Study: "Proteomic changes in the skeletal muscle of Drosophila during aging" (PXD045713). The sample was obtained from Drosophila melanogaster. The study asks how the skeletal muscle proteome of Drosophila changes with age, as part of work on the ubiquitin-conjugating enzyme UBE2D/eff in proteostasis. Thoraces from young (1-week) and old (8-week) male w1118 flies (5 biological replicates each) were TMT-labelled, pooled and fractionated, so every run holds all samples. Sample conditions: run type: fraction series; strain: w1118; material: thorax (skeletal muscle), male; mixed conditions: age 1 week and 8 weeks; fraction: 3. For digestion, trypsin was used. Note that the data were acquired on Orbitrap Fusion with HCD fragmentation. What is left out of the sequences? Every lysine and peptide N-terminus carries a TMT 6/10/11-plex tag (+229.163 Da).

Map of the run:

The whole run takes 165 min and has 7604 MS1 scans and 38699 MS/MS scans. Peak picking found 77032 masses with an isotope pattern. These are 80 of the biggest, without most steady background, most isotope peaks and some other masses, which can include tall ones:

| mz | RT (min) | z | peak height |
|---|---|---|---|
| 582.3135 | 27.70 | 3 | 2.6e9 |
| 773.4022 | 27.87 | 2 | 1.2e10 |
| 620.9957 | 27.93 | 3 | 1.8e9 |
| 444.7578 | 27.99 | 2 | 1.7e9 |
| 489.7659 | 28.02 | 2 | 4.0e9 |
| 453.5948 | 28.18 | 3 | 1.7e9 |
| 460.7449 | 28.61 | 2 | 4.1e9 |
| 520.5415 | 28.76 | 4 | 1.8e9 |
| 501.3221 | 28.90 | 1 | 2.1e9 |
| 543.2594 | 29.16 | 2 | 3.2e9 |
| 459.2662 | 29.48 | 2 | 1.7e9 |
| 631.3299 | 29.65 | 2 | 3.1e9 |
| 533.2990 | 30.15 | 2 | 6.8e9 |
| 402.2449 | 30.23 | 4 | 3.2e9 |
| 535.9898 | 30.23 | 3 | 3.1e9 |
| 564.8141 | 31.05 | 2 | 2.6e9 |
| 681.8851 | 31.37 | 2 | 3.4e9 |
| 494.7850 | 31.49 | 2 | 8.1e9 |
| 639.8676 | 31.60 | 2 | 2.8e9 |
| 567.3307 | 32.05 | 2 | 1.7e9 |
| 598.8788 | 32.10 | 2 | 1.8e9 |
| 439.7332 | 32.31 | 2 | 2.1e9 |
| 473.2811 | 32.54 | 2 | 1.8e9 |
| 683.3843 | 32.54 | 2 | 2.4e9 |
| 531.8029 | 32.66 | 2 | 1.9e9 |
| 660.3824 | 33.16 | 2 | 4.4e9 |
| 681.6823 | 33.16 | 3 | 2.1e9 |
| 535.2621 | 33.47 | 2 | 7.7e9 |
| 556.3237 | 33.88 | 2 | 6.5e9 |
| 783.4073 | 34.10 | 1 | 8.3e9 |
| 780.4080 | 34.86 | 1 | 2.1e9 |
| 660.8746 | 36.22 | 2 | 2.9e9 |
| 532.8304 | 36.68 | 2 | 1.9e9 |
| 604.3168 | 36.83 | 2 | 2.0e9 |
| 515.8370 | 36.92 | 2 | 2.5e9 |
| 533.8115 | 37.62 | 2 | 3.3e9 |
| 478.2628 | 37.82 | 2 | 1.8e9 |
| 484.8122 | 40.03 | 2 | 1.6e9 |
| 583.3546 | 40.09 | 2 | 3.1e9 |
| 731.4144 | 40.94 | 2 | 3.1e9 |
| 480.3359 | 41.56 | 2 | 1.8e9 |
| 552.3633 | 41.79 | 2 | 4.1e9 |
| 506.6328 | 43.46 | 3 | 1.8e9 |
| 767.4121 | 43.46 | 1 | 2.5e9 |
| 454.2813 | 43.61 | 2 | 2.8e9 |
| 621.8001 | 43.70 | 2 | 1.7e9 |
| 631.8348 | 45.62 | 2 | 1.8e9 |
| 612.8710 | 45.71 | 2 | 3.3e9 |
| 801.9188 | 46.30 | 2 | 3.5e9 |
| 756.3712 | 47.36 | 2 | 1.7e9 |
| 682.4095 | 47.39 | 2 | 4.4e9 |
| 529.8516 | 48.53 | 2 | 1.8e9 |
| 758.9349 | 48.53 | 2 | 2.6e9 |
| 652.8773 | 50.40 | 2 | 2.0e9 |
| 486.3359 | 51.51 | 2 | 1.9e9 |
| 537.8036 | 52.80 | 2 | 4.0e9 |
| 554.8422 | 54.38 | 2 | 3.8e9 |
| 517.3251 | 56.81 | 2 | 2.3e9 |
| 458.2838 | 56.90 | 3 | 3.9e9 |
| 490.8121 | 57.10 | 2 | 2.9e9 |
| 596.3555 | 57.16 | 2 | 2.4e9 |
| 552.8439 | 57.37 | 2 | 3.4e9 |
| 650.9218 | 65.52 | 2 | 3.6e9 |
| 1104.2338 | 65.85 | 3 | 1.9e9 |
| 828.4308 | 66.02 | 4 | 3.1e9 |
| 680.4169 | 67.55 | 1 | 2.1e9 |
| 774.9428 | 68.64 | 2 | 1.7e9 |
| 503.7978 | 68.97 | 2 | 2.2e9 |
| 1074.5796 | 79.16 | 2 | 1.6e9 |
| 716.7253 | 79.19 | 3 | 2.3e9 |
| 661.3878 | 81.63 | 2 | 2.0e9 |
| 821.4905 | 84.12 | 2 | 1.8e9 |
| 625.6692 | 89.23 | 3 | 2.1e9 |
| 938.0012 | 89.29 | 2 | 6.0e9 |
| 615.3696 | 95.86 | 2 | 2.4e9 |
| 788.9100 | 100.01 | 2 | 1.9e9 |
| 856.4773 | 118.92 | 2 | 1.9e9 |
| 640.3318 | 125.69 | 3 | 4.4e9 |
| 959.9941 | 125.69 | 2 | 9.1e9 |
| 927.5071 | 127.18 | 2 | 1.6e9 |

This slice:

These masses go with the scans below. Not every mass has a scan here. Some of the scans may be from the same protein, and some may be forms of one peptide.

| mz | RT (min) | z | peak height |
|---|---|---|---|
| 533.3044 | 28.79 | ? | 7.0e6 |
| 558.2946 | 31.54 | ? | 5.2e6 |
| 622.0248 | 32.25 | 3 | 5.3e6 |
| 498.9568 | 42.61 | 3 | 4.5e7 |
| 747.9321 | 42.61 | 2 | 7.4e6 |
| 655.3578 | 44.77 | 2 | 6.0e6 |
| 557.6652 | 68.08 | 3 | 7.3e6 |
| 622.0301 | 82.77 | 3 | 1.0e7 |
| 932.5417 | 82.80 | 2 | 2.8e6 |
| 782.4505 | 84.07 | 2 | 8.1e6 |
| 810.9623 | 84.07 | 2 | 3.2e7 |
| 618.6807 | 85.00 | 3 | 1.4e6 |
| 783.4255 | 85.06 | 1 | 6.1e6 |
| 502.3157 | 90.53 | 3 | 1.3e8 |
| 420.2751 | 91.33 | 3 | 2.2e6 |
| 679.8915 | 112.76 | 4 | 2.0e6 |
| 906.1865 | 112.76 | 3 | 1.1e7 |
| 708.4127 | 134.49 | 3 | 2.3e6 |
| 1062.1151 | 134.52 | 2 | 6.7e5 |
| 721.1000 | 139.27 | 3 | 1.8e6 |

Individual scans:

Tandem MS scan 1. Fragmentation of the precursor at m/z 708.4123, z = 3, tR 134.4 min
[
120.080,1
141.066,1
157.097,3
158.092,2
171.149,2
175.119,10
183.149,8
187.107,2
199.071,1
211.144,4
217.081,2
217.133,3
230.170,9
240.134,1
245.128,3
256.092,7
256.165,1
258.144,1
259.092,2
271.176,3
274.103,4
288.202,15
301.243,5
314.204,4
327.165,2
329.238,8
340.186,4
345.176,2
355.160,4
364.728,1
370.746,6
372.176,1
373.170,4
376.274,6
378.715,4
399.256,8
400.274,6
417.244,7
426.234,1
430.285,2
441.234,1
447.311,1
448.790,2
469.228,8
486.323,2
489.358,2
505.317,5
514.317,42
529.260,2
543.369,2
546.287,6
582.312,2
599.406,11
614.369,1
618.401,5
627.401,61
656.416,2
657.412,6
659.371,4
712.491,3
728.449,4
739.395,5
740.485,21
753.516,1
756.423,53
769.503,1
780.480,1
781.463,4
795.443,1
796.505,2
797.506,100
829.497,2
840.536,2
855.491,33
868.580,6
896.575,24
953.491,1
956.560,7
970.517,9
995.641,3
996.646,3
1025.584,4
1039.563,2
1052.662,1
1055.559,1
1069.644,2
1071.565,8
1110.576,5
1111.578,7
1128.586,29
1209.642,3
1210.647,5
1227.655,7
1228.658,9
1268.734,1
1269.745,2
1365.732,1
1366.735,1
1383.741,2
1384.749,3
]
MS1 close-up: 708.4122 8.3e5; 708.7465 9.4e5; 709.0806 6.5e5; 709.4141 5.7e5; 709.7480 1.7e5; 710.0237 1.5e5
Top candidate: VANLLGVVGTDVPIEEIR (secure)
Fragment matches:
| m/z | ion |
|---|---|
| 157.10 | int. GV |
| 158.09 | y1-NH3+ |
| 175.12 | y1+ |
| 183.15 | int. PI-CO |
| 199.07 | int. TD-H2O |
| 211.14 | int. PI |
| 217.08 | int. TD |
| 230.17 | whole tag |
| 240.13 | int. VGT-H2O |
| 256.09 | int. GTD-H2O |
| 256.17 | int. GVV |
| 258.14 | int. VGT |
| 259.09 | int. EE |
| 271.18 | y2-NH3+ |
| 274.10 | int. GTD |
| 288.20 | y2+ |
| 301.24 | a1+ |
| 329.24 | b1+ |
| 340.19 | int. PIE |
| 372.18 | int. IEE |
| 373.17 | int. VGTD |
| 378.72 | y6++ |
| 400.27 | b2+ |
| 417.24 | y3+ |
| 469.23 | int. PIEE |
| 486.32 | a3+ |
| 514.32 | b3+ |
| 529.26 | y4-NH3+ |
| 546.29 | y4+ |
| 582.31 | int. PIEEI |
| 599.41 | a4+ |
| 627.40 | b4+ |
| 659.37 | y5+ |
| 712.49 | a5+ |
| 739.40 | y6-NH3+ |
| 740.49 | b5+ |
| 756.42 | y6+ |
| 780.48 | b6-NH3+ |
| 797.51 | b6+ |
| 855.49 | y7+ |
| 868.58 | a7+ |
| 896.58 | b7+ |
| 953.49 | y8-NH3+ |
| 970.52 | y8+ |
| 995.64 | b8+ |
| 996.65 | b8+ isotope |
| 1052.66 | b9+ |
| 1071.57 | y9+ |
| 1110.58 | y10-H2O+ |
| 1111.58 | y10-H2O+ isotope |
| 1128.59 | y10+ |
| 1209.64 | y11-H2O+ |
| 1210.65 | y11-H2O+ isotope |
| 1227.66 | y11+ |
| 1228.66 | y11+ isotope |
| 1268.73 | b11+ |
| 1269.75 | b11+ isotope |
| 1365.73 | y13-H2O+ |
| 1366.74 | y13-H2O+ isotope |
| 1383.74 | y13+ |
| 1384.75 | y13+ isotope |

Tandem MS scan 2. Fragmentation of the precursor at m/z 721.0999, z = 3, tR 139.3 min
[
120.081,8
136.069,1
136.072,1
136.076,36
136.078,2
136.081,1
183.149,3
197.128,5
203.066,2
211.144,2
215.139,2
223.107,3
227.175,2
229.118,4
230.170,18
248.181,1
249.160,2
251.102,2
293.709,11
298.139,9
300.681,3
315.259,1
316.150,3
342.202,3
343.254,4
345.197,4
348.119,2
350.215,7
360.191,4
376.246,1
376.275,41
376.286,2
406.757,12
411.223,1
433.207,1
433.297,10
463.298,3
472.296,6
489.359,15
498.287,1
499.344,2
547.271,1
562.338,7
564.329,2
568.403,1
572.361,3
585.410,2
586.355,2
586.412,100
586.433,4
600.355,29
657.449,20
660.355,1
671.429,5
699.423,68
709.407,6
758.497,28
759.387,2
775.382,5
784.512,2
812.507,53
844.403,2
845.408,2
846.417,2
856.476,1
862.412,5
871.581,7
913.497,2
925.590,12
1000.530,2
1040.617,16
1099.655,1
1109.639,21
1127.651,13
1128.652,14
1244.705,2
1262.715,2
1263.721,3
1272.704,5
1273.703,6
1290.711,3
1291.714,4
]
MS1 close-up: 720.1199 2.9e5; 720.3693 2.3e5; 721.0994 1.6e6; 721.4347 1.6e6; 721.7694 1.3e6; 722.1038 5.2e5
Top candidate: LEQVILDSYITAPLK (secure)
Fragment matches:
| m/z | ion |
|---|---|
| 136.08 | imm(Y) |
| 183.15 | int. PL-CO |
| 197.13 | int. IT-H2O |
| 203.07 | int. DS |
| 211.14 | int. PL |
| 215.14 | int. IT |
| 223.11 | int. SY-CO |
| 227.18 | int. IL |
| 229.12 | int. LD |
| 230.17 | whole tag |
| 251.10 | int. SY |
| 293.71 | y3++ |
| 298.14 | int. LDS-H2O |
| 315.26 | a1+ |
| 316.15 | int. LDS |
| 342.20 | int. ILD |
| 343.25 | b1+ |
| 376.28 | y1+ |
| 472.30 | b2+ |
| 489.36 | y2+ |
| 568.40 | y3-H2O+ |
| 572.36 | a3+ |
| 586.41 | y3+ |
| 600.36 | b3+ |
| 657.45 | y4+ |
| 671.43 | a4+ |
| 699.42 | b4+ |
| 758.50 | y5+ |
| 784.51 | a5+ |
| 812.51 | b5+ |
| 871.58 | y6+ |
| 925.59 | b6+ |
| 1040.62 | b7+ |
| 1099.66 | a8+ |
| 1109.64 | b8-H2O+ |
| 1127.65 | b8+ |
| 1128.65 | b8+ isotope |
| 1262.72 | a9+ |
| 1263.72 | a9+ isotope |
| 1272.70 | b9-H2O+ |
| 1273.70 | b9-H2O+ isotope |
| 1290.71 | b9+ |
| 1291.71 | b9+ isotope |

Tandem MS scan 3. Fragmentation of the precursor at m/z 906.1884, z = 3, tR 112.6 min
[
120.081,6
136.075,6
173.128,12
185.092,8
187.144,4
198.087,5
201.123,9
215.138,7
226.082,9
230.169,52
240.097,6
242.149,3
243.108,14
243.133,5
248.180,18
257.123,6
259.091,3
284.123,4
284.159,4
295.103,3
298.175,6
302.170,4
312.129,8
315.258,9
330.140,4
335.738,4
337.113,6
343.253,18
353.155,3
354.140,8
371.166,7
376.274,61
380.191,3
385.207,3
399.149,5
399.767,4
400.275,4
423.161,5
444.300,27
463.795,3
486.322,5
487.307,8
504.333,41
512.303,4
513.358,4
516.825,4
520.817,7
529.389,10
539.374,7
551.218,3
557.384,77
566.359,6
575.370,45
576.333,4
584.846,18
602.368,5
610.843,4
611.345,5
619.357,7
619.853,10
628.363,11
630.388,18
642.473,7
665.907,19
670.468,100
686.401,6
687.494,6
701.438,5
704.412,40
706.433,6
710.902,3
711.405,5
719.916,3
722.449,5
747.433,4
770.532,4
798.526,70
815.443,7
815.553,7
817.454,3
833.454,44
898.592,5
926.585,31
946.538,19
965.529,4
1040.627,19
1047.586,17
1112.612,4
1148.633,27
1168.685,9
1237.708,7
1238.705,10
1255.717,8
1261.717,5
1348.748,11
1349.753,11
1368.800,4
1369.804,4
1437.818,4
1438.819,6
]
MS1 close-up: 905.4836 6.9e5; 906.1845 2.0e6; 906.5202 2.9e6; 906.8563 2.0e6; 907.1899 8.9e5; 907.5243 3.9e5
Top candidate: ITLIQQNQSISITTLEEAQK (secure)
Fragment matches:
| m/z | ion |
|---|---|
| 173.13 | int. SI-CO |
| 187.14 | int. TL-CO |
| 201.12 | int. SI |
| 215.14 | int. TL |
| 230.17 | whole tag |
| 242.15 | int. IQ |
| 243.11 | int. QN |
| 243.13 | int. LE |
| 257.12 | int. QQ |
| 259.09 | int. EE |
| 284.16 | int. SIT-H2O |
| 302.17 | int. SIT |
| 312.13 | int. NQS-H2O |
| 315.26 | a1+ |
| 330.14 | int. NQS |
| 343.25 | b1+ |
| 371.17 | int. QQN |
| 376.27 | y1+ |
| 444.30 | b2+ |
| 486.32 | y2-H2O+ |
| 487.31 | y2-NH3+ |
| 504.33 | y2+ |
| 529.39 | a3+ |
| 539.37 | b3-H2O+ |
| 557.38 | b3+ |
| 575.37 | y3+ |
| 642.47 | a4+ |
| 670.47 | b4+ |
| 686.40 | y4-H2O+ |
| 704.41 | y4+ |
| 770.53 | a5+ |
| 798.53 | b5+ |
| 815.44 | y5-H2O+ |
| 833.45 | y5+ |
| 898.59 | a6+ |
| 926.59 | b6+ |
| 946.54 | y6+ |
| 1040.63 | b7+ |
| 1047.59 | y7+ |
| 1148.63 | y8+ |
| 1168.69 | b8+ |
| 1237.71 | b9-H2O+ |
| 1238.71 | b9-H2O+ isotope |
| 1255.72 | b9+ |
| 1261.72 | y9+ |
| 1348.75 | y10+ |
| 1349.75 | y10+ isotope |
| 1368.80 | b10+ |
| 1369.80 | b10+ isotope |
| 1437.82 | b11-H2O+ |
| 1438.82 | b11-H2O+ isotope |

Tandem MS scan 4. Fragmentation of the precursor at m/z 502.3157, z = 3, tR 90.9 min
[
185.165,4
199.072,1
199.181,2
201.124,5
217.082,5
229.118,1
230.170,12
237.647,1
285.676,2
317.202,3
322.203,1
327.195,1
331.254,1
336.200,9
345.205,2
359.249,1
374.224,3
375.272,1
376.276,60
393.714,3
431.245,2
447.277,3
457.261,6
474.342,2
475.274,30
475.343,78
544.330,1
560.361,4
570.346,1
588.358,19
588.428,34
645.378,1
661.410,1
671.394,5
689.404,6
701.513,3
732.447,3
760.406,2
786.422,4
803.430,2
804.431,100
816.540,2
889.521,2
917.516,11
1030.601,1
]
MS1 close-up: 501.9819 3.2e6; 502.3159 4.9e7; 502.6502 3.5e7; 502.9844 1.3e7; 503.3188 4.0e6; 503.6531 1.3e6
Top candidate: MLMAQIIVK (favoured)
Fragment matches:
| m/z | ion |
|---|---|
| 230.17 | whole tag |
| 359.25 | y1-NH3+ |
| 376.28 | y1+ |
| 475.34 | y2+ |
| 588.43 | y3+ |
| 701.51 | y4+ |
| 786.42 | b5-H2O+ |
| 804.43 | b5+ |
| 889.52 | a6+ |
| 917.52 | b6+ |
| 1030.60 | b7+ |

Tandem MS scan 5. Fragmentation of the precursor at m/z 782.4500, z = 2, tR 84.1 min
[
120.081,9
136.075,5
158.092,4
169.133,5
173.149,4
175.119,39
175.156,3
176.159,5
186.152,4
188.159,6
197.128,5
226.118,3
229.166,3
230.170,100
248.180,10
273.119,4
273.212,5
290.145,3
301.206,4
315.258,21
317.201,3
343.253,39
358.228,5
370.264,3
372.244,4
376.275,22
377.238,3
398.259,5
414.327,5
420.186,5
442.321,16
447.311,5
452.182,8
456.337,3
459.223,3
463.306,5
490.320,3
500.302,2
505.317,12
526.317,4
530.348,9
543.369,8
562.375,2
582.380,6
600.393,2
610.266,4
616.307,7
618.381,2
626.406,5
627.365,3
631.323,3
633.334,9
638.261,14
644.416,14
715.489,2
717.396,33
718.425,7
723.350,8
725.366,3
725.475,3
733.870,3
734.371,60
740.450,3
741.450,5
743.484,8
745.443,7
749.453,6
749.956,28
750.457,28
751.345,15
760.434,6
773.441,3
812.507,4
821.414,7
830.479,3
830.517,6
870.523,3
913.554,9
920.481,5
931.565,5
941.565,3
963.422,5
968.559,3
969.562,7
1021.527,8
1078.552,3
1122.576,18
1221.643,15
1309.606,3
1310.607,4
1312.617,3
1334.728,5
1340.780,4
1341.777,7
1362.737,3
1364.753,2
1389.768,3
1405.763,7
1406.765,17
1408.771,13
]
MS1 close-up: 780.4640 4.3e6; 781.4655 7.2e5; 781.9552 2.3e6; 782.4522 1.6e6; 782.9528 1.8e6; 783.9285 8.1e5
Top candidate: LVTTVSTPVFDR (secure)
Fragment matches:
| m/z | ion |
|---|---|
| 120.08 | imm(F) |
| 158.09 | y1-NH3+ |
| 175.12 | y1+ |
| 230.17 | whole tag |
| 273.12 | y2-NH3+ |
| 290.15 | y2+ |
| 315.26 | a1+ |
| 343.25 | b1+ |
| 414.33 | a2+ |
| 420.19 | y3-NH3+ |
| 442.32 | b2+ |
| 459.22 | int. PVFD |
| 543.37 | b3+ |
| 616.31 | y5-NH3+ |
| 626.41 | b4-H2O+ |
| 633.33 | y5+ |
| 644.42 | b4+ |
| 715.49 | a5+ |
| 725.48 | b5-H2O+ |
| 743.48 | b5+ |
| 773.44 | prec-H2O++ |
| 812.51 | b6-H2O+ |
| 821.41 | y7+ |
| 830.52 | b6+ |
| 913.55 | b7-H2O+ |
| 920.48 | y8+ |
| 931.57 | b7+ |
| 1021.53 | y9+ |
| 1122.58 | y10+ |
| 1221.64 | y11+ |
| 1389.77 | b11+ |

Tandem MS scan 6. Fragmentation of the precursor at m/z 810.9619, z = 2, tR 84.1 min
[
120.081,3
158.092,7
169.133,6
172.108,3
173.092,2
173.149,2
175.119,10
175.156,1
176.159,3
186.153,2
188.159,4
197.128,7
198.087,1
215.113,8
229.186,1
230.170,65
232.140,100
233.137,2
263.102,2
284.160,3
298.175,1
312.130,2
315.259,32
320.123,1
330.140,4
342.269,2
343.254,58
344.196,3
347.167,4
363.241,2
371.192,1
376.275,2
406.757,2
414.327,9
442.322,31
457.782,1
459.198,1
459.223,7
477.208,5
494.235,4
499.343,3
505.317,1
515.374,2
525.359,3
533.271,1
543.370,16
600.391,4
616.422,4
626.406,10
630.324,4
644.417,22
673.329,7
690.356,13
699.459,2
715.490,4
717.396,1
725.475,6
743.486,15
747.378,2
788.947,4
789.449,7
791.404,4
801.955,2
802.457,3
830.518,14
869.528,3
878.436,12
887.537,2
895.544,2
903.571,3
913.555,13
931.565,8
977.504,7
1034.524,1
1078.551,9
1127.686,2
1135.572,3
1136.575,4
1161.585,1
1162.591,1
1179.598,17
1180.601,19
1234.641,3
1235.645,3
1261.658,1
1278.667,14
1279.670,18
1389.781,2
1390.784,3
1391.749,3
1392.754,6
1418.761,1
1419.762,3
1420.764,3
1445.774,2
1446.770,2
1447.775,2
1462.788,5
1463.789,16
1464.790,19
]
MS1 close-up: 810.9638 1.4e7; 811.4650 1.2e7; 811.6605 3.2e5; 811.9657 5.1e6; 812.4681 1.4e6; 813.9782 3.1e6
Top candidate: LVTTVSTPVFDGR (secure)
Fragment matches:
| m/z | ion |
|---|---|
| 120.08 | imm(F) |
| 158.09 | y1-NH3+ |
| 169.13 | int. PV-CO |
| 175.12 | y1+ |
| 197.13 | int. PV |
| 215.11 | y2-NH3+ |
| 230.17 | whole tag |
| 232.14 | y2+ |
| 263.10 | int. FD |
| 298.18 | int. TPV |
| 315.26 | a1+ |
| 320.12 | int. FDG |
| 330.14 | y3-NH3+ |
| 343.25 | b1+ |
| 344.20 | int. PVF |
| 347.17 | y3+ |
| 414.33 | a2+ |
| 442.32 | b2+ |
| 459.22 | int. PVFD |
| 477.21 | y4-NH3+ |
| 494.24 | y4+ |
| 515.37 | a3+ |
| 525.36 | b3-H2O+ |
| 543.37 | b3+ |
| 616.42 | a4+ |
| 626.41 | b4-H2O+ |
| 644.42 | b4+ |
| 673.33 | y6-NH3+ |
| 690.36 | y6+ |
| 715.49 | a5+ |
| 725.48 | b5-H2O+ |
| 743.49 | b5+ |
| 791.40 | y7+ |
| 801.96 | prec-H2O++ |
| 802.46 | prec-H2O++ isotope |
| 830.52 | b6+ |
| 878.44 | y8+ |
| 903.57 | a7+ |
| 913.56 | b7-H2O+ |
| 931.57 | b7+ |
| 977.50 | y9+ |
| 1078.55 | y10+ |
| 1127.69 | b9+ |
| 1161.59 | y11-H2O+ |
| 1162.59 | y11-H2O+ isotope |
| 1179.60 | y11+ |
| 1180.60 | y11+ isotope |
| 1278.67 | y12+ |
| 1279.67 | y12+ isotope |
| 1389.78 | b11+ |
| 1390.78 | b11+ isotope |

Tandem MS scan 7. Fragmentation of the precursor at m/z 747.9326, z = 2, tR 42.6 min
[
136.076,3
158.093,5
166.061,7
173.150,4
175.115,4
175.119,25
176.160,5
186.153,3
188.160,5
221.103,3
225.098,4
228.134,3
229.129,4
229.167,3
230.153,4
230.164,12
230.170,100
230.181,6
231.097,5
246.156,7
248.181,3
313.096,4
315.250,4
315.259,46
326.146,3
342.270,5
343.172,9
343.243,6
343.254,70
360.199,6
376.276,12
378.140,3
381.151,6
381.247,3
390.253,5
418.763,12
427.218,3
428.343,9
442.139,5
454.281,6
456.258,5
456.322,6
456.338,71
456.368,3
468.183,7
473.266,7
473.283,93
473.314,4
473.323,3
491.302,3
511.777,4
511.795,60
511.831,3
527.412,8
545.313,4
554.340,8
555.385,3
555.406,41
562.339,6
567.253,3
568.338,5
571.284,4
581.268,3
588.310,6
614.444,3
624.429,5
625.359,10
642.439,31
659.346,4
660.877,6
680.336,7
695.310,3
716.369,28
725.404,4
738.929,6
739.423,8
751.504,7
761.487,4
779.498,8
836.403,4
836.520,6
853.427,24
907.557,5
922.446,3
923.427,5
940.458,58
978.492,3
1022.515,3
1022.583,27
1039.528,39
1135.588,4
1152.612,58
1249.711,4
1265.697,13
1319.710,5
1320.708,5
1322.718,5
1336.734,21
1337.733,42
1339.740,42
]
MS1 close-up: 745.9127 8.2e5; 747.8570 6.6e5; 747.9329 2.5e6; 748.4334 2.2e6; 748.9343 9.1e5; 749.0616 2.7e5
Top candidate: ILVSHGADINAR (secure)
Fragment matches:
| m/z | ion |
|---|---|
| 158.09 | y1-NH3+ |
| 175.12 | y1+ |
| 225.10 | int. SH |
| 228.13 | int. IN |
| 229.13 | y2-NH3+ |
| 230.17 | whole tag |
| 246.16 | y2+ |
| 315.26 | a1+ |
| 343.17 | y3-NH3+ |
| 343.25 | b1+ |
| 360.20 | y3+ |
| 381.15 | int. HGAD |
| 418.76 | b6++ |
| 427.22 | y8++ |
| 428.34 | a2+ |
| 454.28 | b7++ |
| 456.26 | y4-NH3+ |
| 456.34 | b2+ |
| 473.28 | y4+ |
| 511.80 | b8++ |
| 527.41 | a3+ |
| 555.41 | b3+ |
| 568.34 | b9++ |
| 571.28 | y5-NH3+ |
| 588.31 | y5+ |
| 614.44 | a4+ |
| 624.43 | b4-H2O+ |
| 625.36 | b10++ |
| 642.44 | b4+ |
| 659.35 | y6+ |
| 660.88 | b11++ |
| 716.37 | y7+ |
| 738.93 | prec-H2O++ |
| 739.42 | prec-NH3++ |
| 751.50 | a5+ |
| 761.49 | b5-H2O+ |
| 779.50 | b5+ |
| 836.40 | y8-NH3+ |
| 836.52 | b6+ |
| 853.43 | y8+ |
| 907.56 | b7+ |
| 922.45 | y9-H2O+ |
| 923.43 | y9-NH3+ |
| 940.46 | y9+ |
| 1022.58 | b8+ |
| 1039.53 | y10+ |
| 1135.59 | y11-NH3+ |
| 1152.61 | y11+ |
| 1249.71 | b10+ |

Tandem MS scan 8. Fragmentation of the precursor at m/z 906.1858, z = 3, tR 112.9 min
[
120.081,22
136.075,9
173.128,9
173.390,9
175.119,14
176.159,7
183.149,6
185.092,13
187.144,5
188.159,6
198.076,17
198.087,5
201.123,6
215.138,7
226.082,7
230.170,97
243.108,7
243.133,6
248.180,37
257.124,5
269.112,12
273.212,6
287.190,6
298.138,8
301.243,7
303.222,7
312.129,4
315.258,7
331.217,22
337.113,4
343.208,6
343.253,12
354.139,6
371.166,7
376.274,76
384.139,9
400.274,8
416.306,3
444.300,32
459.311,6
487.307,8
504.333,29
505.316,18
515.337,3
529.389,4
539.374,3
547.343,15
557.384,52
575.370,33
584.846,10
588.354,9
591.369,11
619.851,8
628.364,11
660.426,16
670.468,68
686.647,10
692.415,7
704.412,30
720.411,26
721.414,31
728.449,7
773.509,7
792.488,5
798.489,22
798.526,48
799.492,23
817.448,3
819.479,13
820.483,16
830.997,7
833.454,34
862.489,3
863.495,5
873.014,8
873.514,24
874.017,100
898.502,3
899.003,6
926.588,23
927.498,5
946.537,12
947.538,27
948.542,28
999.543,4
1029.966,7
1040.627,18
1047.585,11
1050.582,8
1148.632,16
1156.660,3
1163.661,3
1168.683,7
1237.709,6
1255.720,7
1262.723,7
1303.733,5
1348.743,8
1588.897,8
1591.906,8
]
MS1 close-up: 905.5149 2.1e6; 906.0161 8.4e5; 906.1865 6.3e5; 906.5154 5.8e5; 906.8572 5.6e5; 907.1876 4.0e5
The same precursor as scan 3 and at about the same time. Recurring here: scan 3's y2+, y3+, y4+, y5+, y6+, y7+, y8+ and y10+.
Top candidate: ITLIQQNQSISITTLEEAQK (secure)
Fragment matches:
| m/z | ion |
|---|---|
| 230.17 | whole tag |
| 315.26 | a1+ |
| 343.25 | b1+ |
| 371.17 | int. QQN |
| 376.27 | y1+ |
| 416.31 | a2+ |
| 444.30 | b2+ |
| 487.31 | y2-NH3+ |
| 504.33 | y2+ |
| 529.39 | a3+ |
| 539.37 | b3-H2O+ |
| 557.38 | b3+ |
| 575.37 | y3+ |
| 670.47 | b4+ |
| 704.41 | y4+ |
| 798.53 | b5+ |
| 833.45 | y5+ |
| 926.59 | b6+ |
| 946.54 | y6+ |
| 1040.63 | b7+ |
| 1047.59 | y7+ |
| 1148.63 | y8+ |
| 1168.68 | b8+ |
| 1237.71 | b9-H2O+ |
| 1255.72 | b9+ |
| 1348.74 | y10+ |

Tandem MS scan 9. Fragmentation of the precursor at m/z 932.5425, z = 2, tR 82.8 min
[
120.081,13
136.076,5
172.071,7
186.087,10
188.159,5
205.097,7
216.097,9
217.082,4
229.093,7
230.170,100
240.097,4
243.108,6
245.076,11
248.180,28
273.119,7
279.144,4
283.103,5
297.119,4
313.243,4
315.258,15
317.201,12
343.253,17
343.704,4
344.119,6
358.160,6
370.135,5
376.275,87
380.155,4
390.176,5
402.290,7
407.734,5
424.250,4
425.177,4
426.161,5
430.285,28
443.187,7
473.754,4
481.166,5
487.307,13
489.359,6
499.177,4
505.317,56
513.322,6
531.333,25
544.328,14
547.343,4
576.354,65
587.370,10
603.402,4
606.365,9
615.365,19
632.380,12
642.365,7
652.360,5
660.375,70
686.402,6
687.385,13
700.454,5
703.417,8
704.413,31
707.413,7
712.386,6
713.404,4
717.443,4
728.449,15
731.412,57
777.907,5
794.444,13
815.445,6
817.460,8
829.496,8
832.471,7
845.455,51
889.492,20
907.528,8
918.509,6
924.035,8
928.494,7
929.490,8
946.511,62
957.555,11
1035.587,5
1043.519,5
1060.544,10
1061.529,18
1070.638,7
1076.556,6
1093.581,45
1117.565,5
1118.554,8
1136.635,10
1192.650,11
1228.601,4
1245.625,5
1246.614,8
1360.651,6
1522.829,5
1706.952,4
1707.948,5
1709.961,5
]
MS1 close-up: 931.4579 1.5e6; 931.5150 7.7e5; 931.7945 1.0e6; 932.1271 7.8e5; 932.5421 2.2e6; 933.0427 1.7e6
Top candidate: ISNALTQLSTTEK (secure)
Fragment matches:
| m/z | ion |
|---|---|
| 230.17 | whole tag |
| 273.12 | int. SNA |
| 315.26 | a1+ |
| 343.25 | b1+ |
| 376.28 | y1+ |
| 402.29 | a2+ |
| 430.29 | b2+ |
| 487.31 | y2-H2O+ |
| 505.32 | y2+ |
| 544.33 | b3+ |
| 587.37 | a4+ |
| 606.37 | y3+ |
| 615.37 | b4+ |
| 700.45 | a5+ |
| 707.41 | y4+ |
| 728.45 | b5+ |
| 794.44 | y5+ |
| 829.50 | b6+ |
| 907.53 | y6+ |
| 924.04 | prec-NH3++ |
| 957.56 | b7+ |
| 1035.59 | y7+ |
| 1070.64 | b8+ |
| 1136.64 | y8+ |

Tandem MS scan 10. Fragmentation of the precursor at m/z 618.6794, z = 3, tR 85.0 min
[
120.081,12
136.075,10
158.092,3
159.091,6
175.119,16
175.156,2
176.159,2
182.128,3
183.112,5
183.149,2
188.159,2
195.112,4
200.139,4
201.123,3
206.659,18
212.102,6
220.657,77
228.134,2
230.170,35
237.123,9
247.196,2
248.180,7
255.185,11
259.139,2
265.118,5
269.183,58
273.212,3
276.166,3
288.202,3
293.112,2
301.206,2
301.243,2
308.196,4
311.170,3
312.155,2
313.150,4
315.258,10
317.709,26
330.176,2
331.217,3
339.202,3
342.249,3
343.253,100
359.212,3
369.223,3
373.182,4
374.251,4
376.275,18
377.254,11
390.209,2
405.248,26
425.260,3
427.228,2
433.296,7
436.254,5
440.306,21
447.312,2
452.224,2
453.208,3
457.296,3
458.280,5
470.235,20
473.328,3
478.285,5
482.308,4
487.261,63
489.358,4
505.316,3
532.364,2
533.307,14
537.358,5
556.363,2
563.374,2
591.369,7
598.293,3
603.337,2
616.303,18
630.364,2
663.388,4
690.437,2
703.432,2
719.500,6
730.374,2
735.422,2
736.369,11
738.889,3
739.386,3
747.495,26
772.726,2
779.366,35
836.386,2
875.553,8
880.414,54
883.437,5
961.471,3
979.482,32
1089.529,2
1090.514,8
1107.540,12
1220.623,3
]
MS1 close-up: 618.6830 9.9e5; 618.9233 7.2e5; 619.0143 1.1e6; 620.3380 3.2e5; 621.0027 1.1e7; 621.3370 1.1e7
Top candidate: IPPPLQVTYEPNTR (secure)
Fragment matches:
| m/z | ion |
|---|---|
| 136.08 | imm(Y) |
| 158.09 | y1-NH3+ |
| 175.12 | y1+ |
| 183.11 | int. VT-H2O |
| 195.11 | int. PP |
| 200.14 | int. QV-CO |
| 201.12 | int. VT |
| 212.10 | int. PN |
| 228.13 | int. QV |
| 230.17 | whole tag |
| 237.12 | int. TY-CO |
| 259.14 | y2-NH3+ |
| 265.12 | int. TY |
| 276.17 | y2+ |
| 293.11 | int. YE |
| 308.20 | int. PPL |
| 313.15 | int. PNT |
| 315.26 | a1+ |
| 339.20 | int. PLQ |
| 343.25 | b1+ |
| 373.18 | y3-NH3+ |
| 390.21 | y3+ |
| 405.25 | int. PPPL |
| 436.25 | int. PPLQ |
| 440.31 | b2+ |
| 470.24 | y4-NH3+ |
| 487.26 | y4+ |
| 533.31 | int. PPPLQ |
| 537.36 | b3+ |
| 598.29 | y5-H2O+ |
| 616.30 | y5+ |
| 719.50 | a5+ |
| 747.50 | b5+ |
| 779.37 | y6+ |
| 875.55 | b6+ |
| 880.41 | y7+ |
| 961.47 | y8-H2O+ |
| 979.48 | y8+ |
| 1089.53 | y9-H2O+ |
| 1090.51 | y9-NH3+ |
| 1107.54 | y9+ |
| 1220.62 | y10+ |

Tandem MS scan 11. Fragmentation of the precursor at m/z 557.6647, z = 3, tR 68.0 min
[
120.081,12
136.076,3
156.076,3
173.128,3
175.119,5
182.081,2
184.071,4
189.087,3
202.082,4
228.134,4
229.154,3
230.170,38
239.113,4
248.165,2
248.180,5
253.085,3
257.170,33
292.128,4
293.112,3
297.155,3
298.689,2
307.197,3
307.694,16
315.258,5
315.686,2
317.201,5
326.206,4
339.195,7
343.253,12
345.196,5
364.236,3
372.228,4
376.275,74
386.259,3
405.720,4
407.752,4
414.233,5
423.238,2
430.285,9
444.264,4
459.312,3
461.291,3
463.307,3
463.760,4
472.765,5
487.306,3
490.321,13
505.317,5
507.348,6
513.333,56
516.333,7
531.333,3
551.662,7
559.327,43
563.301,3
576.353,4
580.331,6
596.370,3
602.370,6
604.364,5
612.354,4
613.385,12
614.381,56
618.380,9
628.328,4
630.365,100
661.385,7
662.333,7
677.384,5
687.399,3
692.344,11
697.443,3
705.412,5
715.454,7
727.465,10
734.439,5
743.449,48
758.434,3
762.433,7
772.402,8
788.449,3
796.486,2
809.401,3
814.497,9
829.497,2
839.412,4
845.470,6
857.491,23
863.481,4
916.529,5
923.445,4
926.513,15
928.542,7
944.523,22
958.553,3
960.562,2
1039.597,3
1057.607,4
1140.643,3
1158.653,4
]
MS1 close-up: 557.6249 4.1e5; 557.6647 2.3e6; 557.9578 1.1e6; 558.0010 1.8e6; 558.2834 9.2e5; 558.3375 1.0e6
Top candidate: SLEAINSLTHK (secure)
Fragment matches:
| m/z | ion |
|---|---|
| 184.07 | int. NS-H2O |
| 202.08 | int. NS |
| 228.13 | int. IN |
| 230.17 | whole tag |
| 239.11 | int. TH |
| 257.17 | y2++ |
| 298.69 | y3-H2O++ |
| 307.69 | y3++ |
| 317.20 | b1+ |
| 364.24 | y4++ |
| 376.28 | y1+ |
| 407.75 | y5++ |
| 430.29 | b2+ |
| 513.33 | y2+ |
| 531.33 | a3+ |
| 551.66 | prec-H2O+++ |
| 559.33 | b3+ |
| 596.37 | y3-H2O+ |
| 602.37 | a4+ |
| 612.35 | b4-H2O+ |
| 614.38 | y3+ |
| 630.37 | b4+ |
| 715.45 | a5+ |
| 727.47 | y4+ |
| 743.45 | b5+ |
| 796.49 | y5-H2O+ |
| 814.50 | y5+ |
| 829.50 | a6+ |
| 857.49 | b6+ |
| 916.53 | a7+ |
| 926.51 | b7-H2O+ |
| 928.54 | y6+ |
| 944.52 | b7+ |
| 1039.60 | b8-H2O+ |
| 1057.61 | b8+ |
| 1140.64 | b9-H2O+ |
| 1158.65 | b9+ |

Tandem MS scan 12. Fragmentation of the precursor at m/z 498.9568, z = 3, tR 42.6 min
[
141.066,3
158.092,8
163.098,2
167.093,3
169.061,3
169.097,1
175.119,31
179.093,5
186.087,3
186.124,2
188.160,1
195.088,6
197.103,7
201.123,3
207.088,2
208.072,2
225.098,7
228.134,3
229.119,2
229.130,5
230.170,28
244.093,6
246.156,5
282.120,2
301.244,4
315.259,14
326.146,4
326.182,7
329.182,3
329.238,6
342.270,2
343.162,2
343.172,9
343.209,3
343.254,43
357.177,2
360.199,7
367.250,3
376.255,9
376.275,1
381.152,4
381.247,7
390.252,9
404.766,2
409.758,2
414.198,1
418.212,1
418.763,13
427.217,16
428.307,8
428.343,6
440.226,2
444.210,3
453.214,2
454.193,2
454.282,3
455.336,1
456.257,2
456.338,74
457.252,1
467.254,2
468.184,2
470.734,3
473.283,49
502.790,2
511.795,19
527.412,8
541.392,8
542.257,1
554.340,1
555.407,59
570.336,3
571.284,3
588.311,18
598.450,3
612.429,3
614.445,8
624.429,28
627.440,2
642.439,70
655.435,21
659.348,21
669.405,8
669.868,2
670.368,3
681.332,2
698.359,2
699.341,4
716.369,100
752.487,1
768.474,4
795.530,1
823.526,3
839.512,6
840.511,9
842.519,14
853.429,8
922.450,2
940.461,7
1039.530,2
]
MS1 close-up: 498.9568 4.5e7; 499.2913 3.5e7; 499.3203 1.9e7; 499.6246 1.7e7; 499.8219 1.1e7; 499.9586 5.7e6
Same neutral mass as scan 7, in a different charge state and at about the same time. Shared peaks include that scan's y4+, y5+, y6+, y7+, y8+, y8++, y9+ and y10+.
Top candidate: ILVSHGADINAR (secure)
Fragment matches:
| m/z | ion |
|---|---|
| 158.09 | y1-NH3+ |
| 167.09 | int. HG-CO |
| 175.12 | y1+ |
| 186.09 | int. NA |
| 195.09 | int. HG |
| 197.10 | int. SH-CO |
| 201.12 | int. DI-CO |
| 207.09 | int. SH-H2O |
| 225.10 | int. SH |
| 228.13 | int. IN |
| 229.12 | int. DI |
| 229.13 | y2-NH3+ |
| 230.17 | whole tag |
| 244.09 | int. GAD |
| 246.16 | y2+ |
| 282.12 | int. SHG |
| 315.26 | a1+ |
| 343.16 | int. DIN |
| 343.17 | y3-NH3+ |
| 343.25 | b1+ |
| 357.18 | int. GADI |
| 360.20 | y3+ |
| 381.15 | int. HGAD |
| 381.25 | b5-H2O++ |
| 390.25 | b5++ |
| 409.76 | b6-H2O++ |
| 414.20 | int. ADIN |
| 418.21 | y8-H2O++ |
| 418.76 | b6++ |
| 427.22 | y8++ |
| 428.34 | a2+ |
| 454.28 | b7++ |
| 456.26 | y4-NH3+ |
| 456.34 | b2+ |
| 470.73 | y9++ |
| 473.28 | y4+ |
| 502.79 | b8-H2O++ |
| 511.80 | b8++ |
| 527.41 | a3+ |
| 555.41 | b3+ |
| 571.28 | y5-NH3+ |
| 588.31 | y5+ |
| 614.45 | a4+ |
| 624.43 | b4-H2O+ |
| 642.44 | b4+ |
| 659.35 | y6+ |
| 698.36 | y7-H2O+ |
| 699.34 | y7-NH3+ |
| 716.37 | y7+ |
| 853.43 | y8+ |
| 922.45 | y9-H2O+ |
| 940.46 | y9+ |
| 1039.53 | y10+ |
Further peaks fit a co-eluting peptide: VVLNPAR, 2+, precursor 499.32. Ions: y3+ 343.21, b2+ 428.31, y4+ 457.25, b3+ 541.39, y5+ 570.34, b4+ 655.44, y6+ 669.41, b5+ 752.49, b6+ 823.53

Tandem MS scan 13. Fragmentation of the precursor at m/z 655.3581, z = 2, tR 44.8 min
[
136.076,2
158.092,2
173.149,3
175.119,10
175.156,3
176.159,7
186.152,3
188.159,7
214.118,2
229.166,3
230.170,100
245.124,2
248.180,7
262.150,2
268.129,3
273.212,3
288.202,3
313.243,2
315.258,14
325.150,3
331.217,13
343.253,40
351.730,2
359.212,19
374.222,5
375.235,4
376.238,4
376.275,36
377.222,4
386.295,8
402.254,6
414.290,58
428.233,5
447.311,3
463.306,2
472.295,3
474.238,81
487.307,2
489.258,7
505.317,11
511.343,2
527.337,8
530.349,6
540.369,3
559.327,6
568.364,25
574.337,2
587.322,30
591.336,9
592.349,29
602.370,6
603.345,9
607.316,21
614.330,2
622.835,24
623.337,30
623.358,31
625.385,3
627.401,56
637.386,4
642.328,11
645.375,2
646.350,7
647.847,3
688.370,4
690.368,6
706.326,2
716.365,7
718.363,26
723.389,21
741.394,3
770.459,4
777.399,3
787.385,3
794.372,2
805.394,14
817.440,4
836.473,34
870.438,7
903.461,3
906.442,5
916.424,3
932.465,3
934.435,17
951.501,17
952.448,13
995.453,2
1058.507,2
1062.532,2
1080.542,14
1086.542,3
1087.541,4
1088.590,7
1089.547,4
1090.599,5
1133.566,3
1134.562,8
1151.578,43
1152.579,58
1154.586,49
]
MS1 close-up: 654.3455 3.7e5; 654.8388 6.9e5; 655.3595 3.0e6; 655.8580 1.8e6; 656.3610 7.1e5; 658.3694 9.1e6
Top candidate: EDLMSEK (probable)
Fragment matches:
| m/z | ion |
|---|---|
| 230.17 | whole tag |
| 331.22 | a1+ |
| 359.21 | b1+ |
| 376.28 | y1+ |
| 474.24 | b2+ |
| 487.31 | y2-H2O+ |
| 505.32 | y2+ |
| 559.33 | a3+ |
| 574.34 | y3-H2O+ |
| 587.32 | b3+ |
| 592.35 | y3+ |
| 646.35 | prec-H2O++ |
| 690.37 | a4+ |
| 718.36 | b4+ |
| 723.39 | y4+ |
| 777.40 | a5+ |
| 787.39 | b5-H2O+ |
| 805.39 | b5+ |
| 836.47 | y5+ |
| 906.44 | a6+ |
| 916.42 | b6-H2O+ |
| 934.44 | b6+ |
| 951.50 | y6+ |

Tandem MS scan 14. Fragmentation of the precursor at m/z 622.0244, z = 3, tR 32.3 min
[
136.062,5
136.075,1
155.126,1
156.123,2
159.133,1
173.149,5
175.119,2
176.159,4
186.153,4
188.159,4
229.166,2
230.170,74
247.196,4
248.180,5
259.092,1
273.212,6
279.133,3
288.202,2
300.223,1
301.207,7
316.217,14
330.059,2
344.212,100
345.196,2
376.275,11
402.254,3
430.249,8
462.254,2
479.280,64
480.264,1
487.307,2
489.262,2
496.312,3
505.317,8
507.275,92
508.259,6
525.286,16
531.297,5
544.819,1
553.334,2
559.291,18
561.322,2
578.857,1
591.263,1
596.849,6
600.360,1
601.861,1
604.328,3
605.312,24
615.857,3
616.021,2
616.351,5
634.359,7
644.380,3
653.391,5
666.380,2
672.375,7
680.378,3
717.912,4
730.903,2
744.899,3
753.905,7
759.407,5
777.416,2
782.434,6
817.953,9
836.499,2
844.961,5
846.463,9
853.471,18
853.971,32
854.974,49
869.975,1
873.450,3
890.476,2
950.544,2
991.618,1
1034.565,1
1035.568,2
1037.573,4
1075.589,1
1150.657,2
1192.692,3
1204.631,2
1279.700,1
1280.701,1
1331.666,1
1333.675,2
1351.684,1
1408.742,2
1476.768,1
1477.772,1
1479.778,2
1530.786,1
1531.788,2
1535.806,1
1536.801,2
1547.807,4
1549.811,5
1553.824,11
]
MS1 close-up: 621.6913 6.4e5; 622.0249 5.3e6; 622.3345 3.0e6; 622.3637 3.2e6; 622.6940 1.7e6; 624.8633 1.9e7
Top candidate: AEEISNKEEK (secure)
Fragment matches:
| m/z | ion |
|---|---|
| 230.17 | whole tag |
| 273.21 | a1+ |
| 301.21 | b1+ |
| 376.28 | y1+ |
| 402.25 | a2+ |
| 430.25 | b2+ |
| 487.31 | y2-H2O+ |
| 496.31 | y4++ |
| 505.32 | y2+ |
| 531.30 | a3+ |
| 544.82 | y5-NH3++ |
| 553.33 | y5++ |
| 559.29 | b3+ |
| 596.85 | y6++ |
| 615.86 | b7++ |
| 616.02 | prec-H2O+++ |
| 616.35 | prec-NH3+++ |
| 634.36 | y3+ |
| 644.38 | y7-H2O++ |
| 653.39 | y7++ |
| 672.38 | b4+ |
| 680.38 | b8++ |
| 717.91 | y8++ |
| 744.90 | b9++ |
| 759.41 | b5+ |
| 782.43 | y9++ |
| 873.45 | b6+ |
| 991.62 | y4+ |
| 1192.69 | y6+ |

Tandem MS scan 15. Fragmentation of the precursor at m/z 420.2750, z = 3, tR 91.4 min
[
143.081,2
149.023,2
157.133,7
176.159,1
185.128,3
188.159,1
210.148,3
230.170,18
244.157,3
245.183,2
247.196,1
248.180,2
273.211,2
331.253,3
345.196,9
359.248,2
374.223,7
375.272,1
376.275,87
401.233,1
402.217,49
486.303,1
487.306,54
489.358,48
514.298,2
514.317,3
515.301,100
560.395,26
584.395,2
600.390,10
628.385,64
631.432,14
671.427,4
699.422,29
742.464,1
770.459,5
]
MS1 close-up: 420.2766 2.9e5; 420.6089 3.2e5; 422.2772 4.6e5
Top candidate: DGILAALK (secure)
Fragment matches:
| m/z | ion |
|---|---|
| 143.08 | int. AA |
| 157.13 | int. LA-CO |
| 185.13 | int. LA |
| 230.17 | whole tag |
| 245.18 | y2++ |
| 345.20 | b1+ |
| 359.25 | y1-NH3+ |
| 374.22 | a2+ |
| 376.28 | y1+ |
| 402.22 | b2+ |
| 487.31 | a3+ |
| 489.36 | y2+ |
| 515.30 | b3+ |
| 560.40 | y3+ |
| 600.39 | a4+ |
| 628.39 | b4+ |
| 631.43 | y4+ |
| 671.43 | a5+ |
| 699.42 | b5+ |
| 742.46 | a6+ |
| 770.46 | b6+ |

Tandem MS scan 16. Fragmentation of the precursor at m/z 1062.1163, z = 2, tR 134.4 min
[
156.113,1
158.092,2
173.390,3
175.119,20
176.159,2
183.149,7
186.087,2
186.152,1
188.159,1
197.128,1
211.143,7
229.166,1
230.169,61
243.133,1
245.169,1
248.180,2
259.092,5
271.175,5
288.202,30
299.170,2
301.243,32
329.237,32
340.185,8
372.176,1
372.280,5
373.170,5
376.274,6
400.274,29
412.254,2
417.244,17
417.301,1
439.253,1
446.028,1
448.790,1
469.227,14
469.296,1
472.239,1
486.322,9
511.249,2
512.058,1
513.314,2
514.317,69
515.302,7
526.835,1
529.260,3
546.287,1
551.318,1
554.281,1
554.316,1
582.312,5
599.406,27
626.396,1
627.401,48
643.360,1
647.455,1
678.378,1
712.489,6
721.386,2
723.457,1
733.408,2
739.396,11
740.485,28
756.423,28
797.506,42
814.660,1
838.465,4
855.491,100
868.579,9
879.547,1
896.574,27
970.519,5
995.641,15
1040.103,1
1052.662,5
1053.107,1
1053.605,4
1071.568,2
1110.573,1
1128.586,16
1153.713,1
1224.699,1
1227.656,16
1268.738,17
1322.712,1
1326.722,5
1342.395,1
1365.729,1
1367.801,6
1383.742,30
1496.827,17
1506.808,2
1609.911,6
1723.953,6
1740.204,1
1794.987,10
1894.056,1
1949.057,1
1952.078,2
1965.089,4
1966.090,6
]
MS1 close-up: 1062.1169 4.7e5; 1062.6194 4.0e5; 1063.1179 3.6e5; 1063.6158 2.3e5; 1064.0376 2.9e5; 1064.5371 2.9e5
The same neutral mass as scan 1, at another charge and at about the same time. Recurring here: scan 1's y4+, y6+, y7+, y8+, y9+, y10+, y11+ and y13+.
Top candidate: VANLLGVVGTDVPIEEIR (secure)
Fragment matches:
| m/z | ion |
|---|---|
| 158.09 | y1-NH3+ |
| 175.12 | y1+ |
| 183.15 | int. PI-CO |
| 186.09 | int. AN |
| 197.13 | int. VP |
| 211.14 | int. PI |
| 230.17 | whole tag |
| 243.13 | int. IE |
| 259.09 | int. EE |
| 271.18 | y2-NH3+ |
| 288.20 | y2+ |
| 299.17 | int. ANL |
| 301.24 | a1+ |
| 329.24 | b1+ |
| 340.19 | int. PIE |
| 372.18 | int. IEE |
| 372.28 | a2+ |
| 373.17 | int. VGTD |
| 400.27 | b2+ |
| 412.25 | int. ANLL |
| 417.24 | y3+ |
| 439.25 | int. VPIE |
| 469.23 | int. PIEE |
| 486.32 | a3+ |
| 514.32 | b3+ |
| 529.26 | y4-NH3+ |
| 546.29 | y4+ |
| 582.31 | int. PIEEI |
| 599.41 | a4+ |
| 627.40 | b4+ |
| 712.49 | a5+ |
| 723.46 | b5-NH3+ |
| 739.40 | y6-NH3+ |
| 740.49 | b5+ |
| 756.42 | y6+ |
| 797.51 | b6+ |
| 838.47 | y7-NH3+ |
| 855.49 | y7+ |
| 868.58 | a7+ |
| 879.55 | b7-NH3+ |
| 896.57 | b7+ |
| 970.52 | y8+ |
| 995.64 | b8+ |
| 1052.66 | b9+ |
| 1053.11 | prec-H2O++ |
| 1053.61 | prec-NH3++ |
| 1071.57 | y9+ |
| 1110.57 | y10-H2O+ |
| 1128.59 | y10+ |
| 1153.71 | b10+ |
| 1227.66 | y11+ |
| 1268.74 | b11+ |
| 1326.72 | y12+ |
| 1365.73 | y13-H2O+ |
| 1367.80 | b12+ |
| 1383.74 | y13+ |
| 1496.83 | y14+ |
| 1609.91 | y15+ |
| 1723.95 | y16+ |
| 1794.99 | y17+ |

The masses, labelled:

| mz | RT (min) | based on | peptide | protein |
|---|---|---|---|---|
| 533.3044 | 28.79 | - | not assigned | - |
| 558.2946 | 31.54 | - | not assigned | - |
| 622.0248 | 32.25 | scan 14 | AEEISNKEEK | mdy |
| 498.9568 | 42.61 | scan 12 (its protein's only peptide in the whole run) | ILVSHGADINAR | cact (rests on one peptide) |
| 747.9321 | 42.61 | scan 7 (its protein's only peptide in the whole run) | ILVSHGADINAR | cact (rests on one peptide) |
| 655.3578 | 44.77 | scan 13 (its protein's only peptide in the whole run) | EDLMSEK | RE73495p (B3DNM5) (rests on one peptide) |
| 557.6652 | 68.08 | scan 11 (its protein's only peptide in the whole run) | SLEAINSLTHK | CG5721 (rests on one peptide) |
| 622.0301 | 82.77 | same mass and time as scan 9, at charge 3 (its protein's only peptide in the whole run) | ISNALTQLSTTEK | Snx6 (rests on one peptide) |
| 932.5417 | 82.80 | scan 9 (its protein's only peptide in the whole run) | ISNALTQLSTTEK | Snx6 (rests on one peptide) |
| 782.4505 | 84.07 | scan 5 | LVTTVSTPVFDR | stol |
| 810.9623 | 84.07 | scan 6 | LVTTVSTPVFDGR | a variant or close relative of stol |
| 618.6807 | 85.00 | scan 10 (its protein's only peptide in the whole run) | IPPPLQVTYEPNTR | Echinoid (Q9BN17) (rests on one peptide) |
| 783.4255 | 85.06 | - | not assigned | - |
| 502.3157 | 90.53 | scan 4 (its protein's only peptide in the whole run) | MLMAQIIVK (uncertain) | HDC00511 (Q6IHW8), if the peptide is right (rests on one peptide) |
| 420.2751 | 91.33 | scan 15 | DGILAALK | Alat |
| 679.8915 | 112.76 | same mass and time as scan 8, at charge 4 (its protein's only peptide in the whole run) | ITLIQQNQSISITTLEEAQK | mIF3 (rests on one peptide) |
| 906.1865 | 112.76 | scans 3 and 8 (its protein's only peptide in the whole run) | ITLIQQNQSISITTLEEAQK | mIF3 (rests on one peptide) |
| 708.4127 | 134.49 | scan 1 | VANLLGVVGTDVPIEEIR | stol |
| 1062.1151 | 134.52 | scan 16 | VANLLGVVGTDVPIEEIR | stol |
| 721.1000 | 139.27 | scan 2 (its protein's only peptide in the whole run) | LEQVILDSYITAPLK | GH03748p1 (Q9VXJ7) (rests on one peptide) |

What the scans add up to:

- Scans 1, 5, 6 and 16: 3 peptides of Stolid, isoform H (stol, X2J9Z3) or of its close relatives.